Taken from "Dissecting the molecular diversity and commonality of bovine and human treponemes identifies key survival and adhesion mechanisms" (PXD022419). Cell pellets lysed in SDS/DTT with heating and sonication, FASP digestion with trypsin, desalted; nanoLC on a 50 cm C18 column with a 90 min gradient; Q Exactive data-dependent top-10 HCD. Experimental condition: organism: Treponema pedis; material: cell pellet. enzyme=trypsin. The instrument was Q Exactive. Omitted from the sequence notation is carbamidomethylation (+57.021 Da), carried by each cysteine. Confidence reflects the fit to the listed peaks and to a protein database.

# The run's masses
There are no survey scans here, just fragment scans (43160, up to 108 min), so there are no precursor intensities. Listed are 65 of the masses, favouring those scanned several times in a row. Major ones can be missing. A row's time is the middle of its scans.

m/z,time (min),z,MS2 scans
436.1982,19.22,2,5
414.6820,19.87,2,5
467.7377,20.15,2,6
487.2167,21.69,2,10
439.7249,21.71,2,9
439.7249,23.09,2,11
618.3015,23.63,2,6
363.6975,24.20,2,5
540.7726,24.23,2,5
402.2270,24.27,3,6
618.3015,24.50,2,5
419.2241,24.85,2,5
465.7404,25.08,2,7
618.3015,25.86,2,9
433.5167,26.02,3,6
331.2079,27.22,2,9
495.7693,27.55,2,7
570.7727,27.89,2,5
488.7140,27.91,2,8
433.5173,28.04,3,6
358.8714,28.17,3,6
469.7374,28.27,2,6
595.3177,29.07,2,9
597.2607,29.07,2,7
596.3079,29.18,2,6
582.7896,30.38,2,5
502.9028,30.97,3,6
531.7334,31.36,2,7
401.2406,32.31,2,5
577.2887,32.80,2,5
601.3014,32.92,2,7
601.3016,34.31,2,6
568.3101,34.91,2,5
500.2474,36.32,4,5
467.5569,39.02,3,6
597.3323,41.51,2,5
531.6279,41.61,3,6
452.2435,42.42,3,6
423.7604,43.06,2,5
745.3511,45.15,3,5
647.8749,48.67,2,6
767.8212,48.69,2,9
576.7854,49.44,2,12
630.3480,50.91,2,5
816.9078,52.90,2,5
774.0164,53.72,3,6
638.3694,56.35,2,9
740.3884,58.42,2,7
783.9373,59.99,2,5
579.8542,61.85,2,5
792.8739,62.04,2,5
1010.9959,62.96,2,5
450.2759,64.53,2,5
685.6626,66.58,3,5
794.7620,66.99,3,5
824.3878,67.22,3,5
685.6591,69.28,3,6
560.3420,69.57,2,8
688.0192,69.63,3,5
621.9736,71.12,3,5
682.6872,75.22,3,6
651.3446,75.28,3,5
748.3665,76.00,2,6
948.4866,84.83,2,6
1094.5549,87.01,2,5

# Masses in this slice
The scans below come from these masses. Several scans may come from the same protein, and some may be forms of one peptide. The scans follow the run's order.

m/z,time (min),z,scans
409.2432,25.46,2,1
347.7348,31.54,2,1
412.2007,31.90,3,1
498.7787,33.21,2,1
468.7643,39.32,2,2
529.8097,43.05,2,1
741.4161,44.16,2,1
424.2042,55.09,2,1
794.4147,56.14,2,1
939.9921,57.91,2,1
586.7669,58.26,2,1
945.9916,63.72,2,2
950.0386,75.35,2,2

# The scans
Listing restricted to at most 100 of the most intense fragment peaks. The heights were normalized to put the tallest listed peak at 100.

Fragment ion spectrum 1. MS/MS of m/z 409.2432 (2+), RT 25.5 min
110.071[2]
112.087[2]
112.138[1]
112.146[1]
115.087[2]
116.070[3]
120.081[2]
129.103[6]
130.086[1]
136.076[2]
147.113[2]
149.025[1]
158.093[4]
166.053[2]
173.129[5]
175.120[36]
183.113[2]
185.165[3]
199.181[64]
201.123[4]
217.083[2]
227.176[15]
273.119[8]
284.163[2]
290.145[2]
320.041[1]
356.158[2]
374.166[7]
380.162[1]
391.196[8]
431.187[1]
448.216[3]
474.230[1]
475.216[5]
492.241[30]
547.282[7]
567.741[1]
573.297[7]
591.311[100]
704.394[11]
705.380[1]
Peak assignments: imm R-NH3 = 112.087, y1-NH3 = 158.093, int(VT-CO) = 173.129, y1 = 175.120, int(VT-H2O) = 183.113, a2 = 199.181, int(VT) = 201.123, int(TD) = 217.083, b2 = 227.176, y2-NH3 = 273.119, y2 = 290.145, y3-NH3 = 374.166, y3 = 391.196, y4-H2O = 474.230, y4-NH3 = 475.216, y4 = 492.241, y5-H2O = 573.297, y5 = 591.311, y6 = 704.394
What it could be:
- LIVTTDR (prob. 99%)

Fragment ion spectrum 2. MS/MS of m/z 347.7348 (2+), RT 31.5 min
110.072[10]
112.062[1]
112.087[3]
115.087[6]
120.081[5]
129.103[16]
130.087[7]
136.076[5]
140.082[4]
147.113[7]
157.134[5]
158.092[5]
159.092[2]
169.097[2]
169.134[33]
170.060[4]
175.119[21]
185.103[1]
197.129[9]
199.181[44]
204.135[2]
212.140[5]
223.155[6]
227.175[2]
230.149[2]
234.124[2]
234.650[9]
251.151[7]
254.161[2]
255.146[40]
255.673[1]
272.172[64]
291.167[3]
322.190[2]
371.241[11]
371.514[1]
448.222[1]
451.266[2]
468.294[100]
Peak assignments: none
What it could be: no peptide assigned

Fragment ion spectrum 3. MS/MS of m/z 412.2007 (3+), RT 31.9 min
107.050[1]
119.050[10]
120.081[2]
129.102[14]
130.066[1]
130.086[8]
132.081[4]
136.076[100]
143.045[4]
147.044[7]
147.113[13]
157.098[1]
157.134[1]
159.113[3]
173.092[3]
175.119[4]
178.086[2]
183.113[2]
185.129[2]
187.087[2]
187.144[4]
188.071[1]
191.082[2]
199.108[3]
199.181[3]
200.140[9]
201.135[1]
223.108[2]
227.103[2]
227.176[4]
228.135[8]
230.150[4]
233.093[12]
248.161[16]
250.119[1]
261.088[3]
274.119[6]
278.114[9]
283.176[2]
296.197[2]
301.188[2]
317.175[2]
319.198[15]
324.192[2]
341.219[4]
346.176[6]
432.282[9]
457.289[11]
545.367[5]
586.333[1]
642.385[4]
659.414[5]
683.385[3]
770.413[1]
Peak assignments: imm Y = 136.076, y1 = 175.119, a2 = 274.119, int(PGK) = 283.176, y4 = 457.289, y5 = 586.333, y6 = 683.385, y7 = 770.413
What it could be:
- DWYSPEPGKR (prob. 98%)

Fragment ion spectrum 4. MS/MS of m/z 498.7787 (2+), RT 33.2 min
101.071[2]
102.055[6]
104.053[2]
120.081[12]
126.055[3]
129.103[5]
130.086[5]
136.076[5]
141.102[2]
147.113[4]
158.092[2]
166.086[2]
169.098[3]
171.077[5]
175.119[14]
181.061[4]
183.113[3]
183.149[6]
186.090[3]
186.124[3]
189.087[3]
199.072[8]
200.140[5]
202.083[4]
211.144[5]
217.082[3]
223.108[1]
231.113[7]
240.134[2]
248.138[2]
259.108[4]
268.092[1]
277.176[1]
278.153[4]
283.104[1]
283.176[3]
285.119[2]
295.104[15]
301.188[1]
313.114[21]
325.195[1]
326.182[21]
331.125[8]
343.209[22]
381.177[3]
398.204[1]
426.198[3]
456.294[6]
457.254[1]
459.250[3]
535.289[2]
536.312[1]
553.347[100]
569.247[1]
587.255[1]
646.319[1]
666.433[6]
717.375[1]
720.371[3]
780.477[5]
Peak assignments: a1 = 102.055, int(PA-CO) = 141.102, y1-NH3 = 158.092, int(PA) = 169.098, y1 = 175.119, int(LP-CO) = 183.149, a2 = 189.087, b2-H2O = 199.072, int(SN) = 202.083, int(LP) = 211.144, b2 = 217.082, y5++ = 277.176, b3-H2O = 313.114, y3-NH3 = 326.182, b3 = 331.125, y3 = 343.209, b4-H2O = 426.198, y4 = 456.294, y5 = 553.347, y6 = 666.433, y7 = 780.477
What it could be:
- ESNLPLPAR (prob. 99%)

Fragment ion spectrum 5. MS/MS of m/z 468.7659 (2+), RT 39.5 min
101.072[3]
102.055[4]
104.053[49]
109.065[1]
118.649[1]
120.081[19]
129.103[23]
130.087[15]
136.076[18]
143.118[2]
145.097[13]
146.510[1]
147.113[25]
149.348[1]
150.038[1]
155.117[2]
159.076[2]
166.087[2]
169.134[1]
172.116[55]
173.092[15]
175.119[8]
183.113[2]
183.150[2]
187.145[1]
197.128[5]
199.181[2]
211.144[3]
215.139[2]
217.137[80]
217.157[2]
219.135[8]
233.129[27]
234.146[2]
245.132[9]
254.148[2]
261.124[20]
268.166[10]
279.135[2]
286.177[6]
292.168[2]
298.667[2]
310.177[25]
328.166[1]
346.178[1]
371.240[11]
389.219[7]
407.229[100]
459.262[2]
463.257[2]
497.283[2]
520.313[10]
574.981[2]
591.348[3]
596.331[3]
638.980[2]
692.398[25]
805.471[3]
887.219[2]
Peak assignments: imm M = 104.053, y1-H2O = 129.103, y1-NH3 = 130.087, imm Y = 136.076, int(TA-CO) = 145.097, y1 = 147.113, int(TA) = 173.092, int(LP-CO) = 183.150, int(LT-CO) = 187.145, int(LT-H2O) = 197.128, int(LP) = 211.144, int(LT) = 215.139, a2 = 217.137, int(PY-CO) = 233.129, b2 = 245.132, int(PY) = 261.124, int(LTA-H2O) = 268.166, int(LTA) = 286.177, y2-H2O = 292.168, y2 = 310.177, b3-H2O = 328.166, b3 = 346.178, y3-H2O = 389.219, y3 = 407.229, y4 = 520.313, y5 = 591.348, y6 = 692.398, y7 = 805.471
What it could be:
- MLTALPYK (prob. 99%)

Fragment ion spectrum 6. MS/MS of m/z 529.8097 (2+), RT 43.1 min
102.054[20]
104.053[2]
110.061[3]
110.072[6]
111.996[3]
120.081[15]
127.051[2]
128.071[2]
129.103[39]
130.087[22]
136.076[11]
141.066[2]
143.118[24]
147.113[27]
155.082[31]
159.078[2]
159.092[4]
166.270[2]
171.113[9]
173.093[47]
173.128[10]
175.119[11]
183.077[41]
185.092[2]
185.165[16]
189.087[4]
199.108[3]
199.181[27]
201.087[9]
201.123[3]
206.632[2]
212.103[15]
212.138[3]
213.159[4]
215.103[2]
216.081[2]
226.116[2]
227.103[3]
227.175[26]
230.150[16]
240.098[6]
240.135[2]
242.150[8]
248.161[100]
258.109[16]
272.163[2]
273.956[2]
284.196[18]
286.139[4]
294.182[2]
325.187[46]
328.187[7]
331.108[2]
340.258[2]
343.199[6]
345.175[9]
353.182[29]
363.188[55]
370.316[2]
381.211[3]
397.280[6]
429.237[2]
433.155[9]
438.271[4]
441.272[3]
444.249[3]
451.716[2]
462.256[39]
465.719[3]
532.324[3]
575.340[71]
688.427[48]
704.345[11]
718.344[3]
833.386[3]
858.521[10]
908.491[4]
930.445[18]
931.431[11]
Peak assignments: a1 = 102.054, y1-H2O = 129.103, y1-NH3 = 130.087, int(GL-CO) = 143.118, y1 = 147.113, int(GL) = 171.113, a2 = 173.093, b2-H2O = 183.077, int(LV-CO) = 185.165, int(LI-CO) = 199.181, b2 = 201.087, int(LV) = 213.159, int(VD) = 215.103, int(LI) = 227.175, y2-H2O = 230.150, b3-H2O = 240.098, int(AGL) = 242.150, y2 = 248.161, b3 = 258.109, int(GLI) = 284.196, int(LVD) = 328.187, int(LIL) = 340.258, y3-H2O = 345.175, b4-H2O = 353.182, y3 = 363.188, int(GLIL) = 397.280, int(LVDT) = 429.237, int(ILVD) = 441.272, y4-H2O = 444.249, y4 = 462.256, y5 = 575.340, y6 = 688.427
What it could be:
- EAGLILVDTK (prob. 99%)
Looks chimeric with: GDILGTVPEGSFTHR, 3+, precursor 529.27. Ions: y1 = 175.119, b3 = 286.139, y6 = 704.345, y7 = 833.386, y8 = 930.445

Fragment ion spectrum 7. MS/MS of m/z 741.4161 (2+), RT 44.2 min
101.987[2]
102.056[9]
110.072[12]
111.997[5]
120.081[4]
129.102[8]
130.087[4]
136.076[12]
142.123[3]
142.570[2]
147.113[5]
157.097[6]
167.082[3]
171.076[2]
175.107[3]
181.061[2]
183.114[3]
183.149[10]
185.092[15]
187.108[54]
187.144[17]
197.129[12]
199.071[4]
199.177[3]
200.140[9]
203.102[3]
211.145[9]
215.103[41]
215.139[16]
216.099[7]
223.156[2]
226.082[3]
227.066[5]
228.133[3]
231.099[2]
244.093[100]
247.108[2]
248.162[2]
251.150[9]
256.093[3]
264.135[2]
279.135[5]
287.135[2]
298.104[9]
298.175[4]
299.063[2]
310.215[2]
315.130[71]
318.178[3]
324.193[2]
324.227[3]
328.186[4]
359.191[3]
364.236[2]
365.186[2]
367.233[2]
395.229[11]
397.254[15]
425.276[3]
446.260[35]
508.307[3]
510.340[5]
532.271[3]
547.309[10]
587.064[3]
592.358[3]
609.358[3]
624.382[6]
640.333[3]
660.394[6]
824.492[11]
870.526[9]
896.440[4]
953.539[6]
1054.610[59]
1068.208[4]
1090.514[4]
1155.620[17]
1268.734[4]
Peak assignments: imm E = 102.056, y1-H2O = 129.102, y1-NH3 = 130.087, y1 = 147.113, int(PS-CO) = 157.097, int(PS-H2O) = 167.082, int(TT-CO) = 175.107, int(LP-CO) = 183.149, int(PS) = 185.092, int(IT-CO) = 187.144, int(IT-H2O) = 197.129, int(TT) = 203.102, int(LP) = 211.145, int(IT) = 215.139, a2 = 216.099, b2-H2O = 226.082, b2-NH3 = 227.066, b2 = 244.093, y2 = 248.162, a3 = 287.135, b3-NH3 = 298.104, int(LPS) = 298.175, b3 = 315.130, int(PII) = 324.227, int(LPSP) = 395.229, int(PIIT) = 425.276, y4 = 446.260, y5 = 547.309, int(PSPIIT) = 609.358, y6 = 660.394, y8 = 870.526, y10 = 1054.610
What it could be:
- NEALPSPIITPTTK (prob. 99%)
Looks chimeric with: DVITTETVNLHLK, 2+, precursor 741.91. Ions: b2 = 215.103, b3 = 328.186, y3 = 397.254, y4 = 510.340, y5 = 624.382, y8 = 953.539

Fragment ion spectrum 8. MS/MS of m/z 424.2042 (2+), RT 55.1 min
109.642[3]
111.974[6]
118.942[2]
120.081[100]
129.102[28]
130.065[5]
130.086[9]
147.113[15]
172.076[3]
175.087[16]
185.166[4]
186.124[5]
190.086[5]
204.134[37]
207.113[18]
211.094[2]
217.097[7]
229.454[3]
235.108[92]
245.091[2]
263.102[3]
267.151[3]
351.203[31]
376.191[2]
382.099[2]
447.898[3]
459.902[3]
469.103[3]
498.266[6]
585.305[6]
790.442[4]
Peak assignments: imm F = 120.081, y1-H2O = 129.102, y1-NH3 = 130.086, y1 = 147.113, y2-H2O = 186.124, y2 = 204.134, a2 = 235.108, b2-H2O = 245.091, b2 = 263.102, y3 = 351.203, y4 = 498.266, y5 = 585.305
What it could be:
- DFSFFGK (prob. 99%)

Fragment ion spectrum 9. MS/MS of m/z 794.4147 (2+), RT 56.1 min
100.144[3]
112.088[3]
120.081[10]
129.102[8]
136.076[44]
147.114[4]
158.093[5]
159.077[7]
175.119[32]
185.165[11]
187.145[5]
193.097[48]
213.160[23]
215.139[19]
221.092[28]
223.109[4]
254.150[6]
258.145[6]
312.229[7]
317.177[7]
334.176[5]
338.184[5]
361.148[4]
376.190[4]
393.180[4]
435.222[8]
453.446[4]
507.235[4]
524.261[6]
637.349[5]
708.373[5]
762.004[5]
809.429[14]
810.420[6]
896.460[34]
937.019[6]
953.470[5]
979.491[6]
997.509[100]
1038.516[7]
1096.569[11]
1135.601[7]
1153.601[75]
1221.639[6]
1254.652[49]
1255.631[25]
Peak assignments: imm R-NH3 = 112.088, imm Y = 136.076, y1-NH3 = 158.093, int(TG) = 159.077, y1 = 175.119, int(IT-CO) = 187.145, a2 = 193.097, int(IT) = 215.139, b2 = 221.092, int(TGV) = 258.145, b3 = 334.176, y2 = 338.184, b4 = 435.222, y3-NH3 = 507.235, y3 = 524.261, y4 = 637.349, y5 = 708.373, y6 = 809.429, y7 = 896.460, y8-H2O = 979.491, y8 = 997.509, y9 = 1096.569, y10-H2O = 1135.601, y10 = 1153.601, y11 = 1254.652
What it could be:
- GYITGVTSTALWYR (prob. 99%)

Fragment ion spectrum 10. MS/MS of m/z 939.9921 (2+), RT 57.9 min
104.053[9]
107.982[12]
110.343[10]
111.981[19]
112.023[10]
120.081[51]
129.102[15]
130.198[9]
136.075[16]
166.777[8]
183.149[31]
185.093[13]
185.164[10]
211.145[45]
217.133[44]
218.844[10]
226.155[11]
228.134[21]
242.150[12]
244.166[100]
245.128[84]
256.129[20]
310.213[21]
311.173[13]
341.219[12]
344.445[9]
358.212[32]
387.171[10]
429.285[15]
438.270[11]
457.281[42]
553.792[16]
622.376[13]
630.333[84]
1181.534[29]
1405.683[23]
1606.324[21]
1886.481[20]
Peak assignments: imm M = 104.053, imm F = 120.081, y1-H2O = 129.102, imm Y = 136.075, int(PI-CO) = 183.149, int(PI) = 211.145, a2 = 217.133, y2-H2O = 226.155, int(VQ) = 228.134, int(QI) = 242.150, y2 = 244.166, b2 = 245.128, int(PTG) = 256.129, int(PIV) = 310.213, int(IVQ) = 341.219, b3 = 358.212, int(PTGM) = 387.171, a4 = 429.285, int(PIVQ) = 438.270, b4 = 457.281, y6 = 630.333
What it could be:
- FPIVQIYGETTPTGMPK (prob. 90%)

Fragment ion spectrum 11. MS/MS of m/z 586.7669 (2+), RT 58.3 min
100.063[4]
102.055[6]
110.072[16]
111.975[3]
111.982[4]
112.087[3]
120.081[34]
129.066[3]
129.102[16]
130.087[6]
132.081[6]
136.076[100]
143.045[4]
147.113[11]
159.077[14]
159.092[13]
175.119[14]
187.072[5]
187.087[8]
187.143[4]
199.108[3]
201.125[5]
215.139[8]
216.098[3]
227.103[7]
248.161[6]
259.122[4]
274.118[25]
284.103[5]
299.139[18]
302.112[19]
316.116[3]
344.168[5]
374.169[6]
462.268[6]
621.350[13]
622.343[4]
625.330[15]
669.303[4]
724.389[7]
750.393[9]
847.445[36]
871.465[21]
Peak assignments: none
What it could be: not identified

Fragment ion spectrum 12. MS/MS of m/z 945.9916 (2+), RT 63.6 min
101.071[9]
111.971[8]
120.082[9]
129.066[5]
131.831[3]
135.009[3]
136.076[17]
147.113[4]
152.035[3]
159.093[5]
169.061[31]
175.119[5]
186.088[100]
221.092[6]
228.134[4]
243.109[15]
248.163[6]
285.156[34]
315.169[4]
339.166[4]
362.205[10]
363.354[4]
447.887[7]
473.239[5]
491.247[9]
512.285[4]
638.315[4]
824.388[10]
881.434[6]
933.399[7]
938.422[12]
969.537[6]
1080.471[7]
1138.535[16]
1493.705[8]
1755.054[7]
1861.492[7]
Peak assignments: imm Q = 101.071, imm F = 120.082, y1 = 147.113, imm W = 159.093, b2-NH3 = 169.061, b2 = 186.088, int(QV) = 228.134, int(NQ) = 243.109, y2 = 248.163, b3 = 285.156, int(SLN) = 315.169, y3 = 362.205, y4-H2O = 473.239, y4 = 491.247, b5 = 512.285, y5 = 638.315, y6 = 824.388, y7 = 938.422, y9 = 1138.535
What it could be:
- GQVLNQLSLNWFENTK (prob. 99%)

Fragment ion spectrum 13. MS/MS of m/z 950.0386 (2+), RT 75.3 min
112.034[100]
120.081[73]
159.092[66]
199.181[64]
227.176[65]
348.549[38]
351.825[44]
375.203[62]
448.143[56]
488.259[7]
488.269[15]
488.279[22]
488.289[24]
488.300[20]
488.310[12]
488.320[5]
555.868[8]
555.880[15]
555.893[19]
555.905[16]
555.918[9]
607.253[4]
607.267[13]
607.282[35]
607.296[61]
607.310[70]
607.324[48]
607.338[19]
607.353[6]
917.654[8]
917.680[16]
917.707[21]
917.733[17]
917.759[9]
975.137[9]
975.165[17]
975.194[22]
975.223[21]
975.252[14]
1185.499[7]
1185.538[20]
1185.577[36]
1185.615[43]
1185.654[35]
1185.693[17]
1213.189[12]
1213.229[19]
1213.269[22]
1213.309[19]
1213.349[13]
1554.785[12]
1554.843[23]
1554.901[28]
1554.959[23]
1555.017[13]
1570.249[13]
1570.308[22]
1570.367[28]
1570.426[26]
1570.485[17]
Peak assignments: imm F = 120.081, b3 = 375.203, b4 = 488.289, y4 = 488.310, y10 = 1185.615
What it could be:
- NFLLLIPECPLTVEIK (prob. 65%)
- anything else (prob. 35%)

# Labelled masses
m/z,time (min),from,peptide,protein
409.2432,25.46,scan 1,LIVTTDR,purC
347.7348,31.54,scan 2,no label,-
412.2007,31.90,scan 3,DWYSPEPGKR,purC
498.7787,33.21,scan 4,ESNLPLPAR,purC
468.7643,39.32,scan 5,MLTALPYK,purC
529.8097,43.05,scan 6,EAGLILVDTK,purC
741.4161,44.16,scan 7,NEALPSPIITPTTK,purC
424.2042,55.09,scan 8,DFSFFGK,Metal dependent phosphohydrolase (S6A7X1)
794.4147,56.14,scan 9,GYITGVTSTALWYR,purC
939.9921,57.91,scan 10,FPIVQIYGETTPTGMPK,Metal dependent phosphohydrolase (S6A7X1)
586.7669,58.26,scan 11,no label,-
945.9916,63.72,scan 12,GQVLNQLSLNWFENTK,purC
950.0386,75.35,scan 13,NFLLLIPECPLTVEIK (uncertain),"Metal dependent phosphohydrolase (S6A7X1), if the peptide is right"

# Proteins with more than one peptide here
- Scans 1, 3, 4, 5, 6, 7, 9 and 12: 8 peptides of Phosphoribosylaminoimidazole-succinocarboxamide synthase (purC, S6A952, Treponema pedis). These scans cover residues 14-22, 29-45, 52-75, 107-120, 140-153 and 199-208 of its 320 residues.
- Scans 8 and 10: 2 peptides of Metal dependent phosphohydrolase (TPE_0328, S6A7X1, Treponema pedis). These scans cover residues 11-17 and 351-367 of its 400 residues. Scan 13 may belong here too.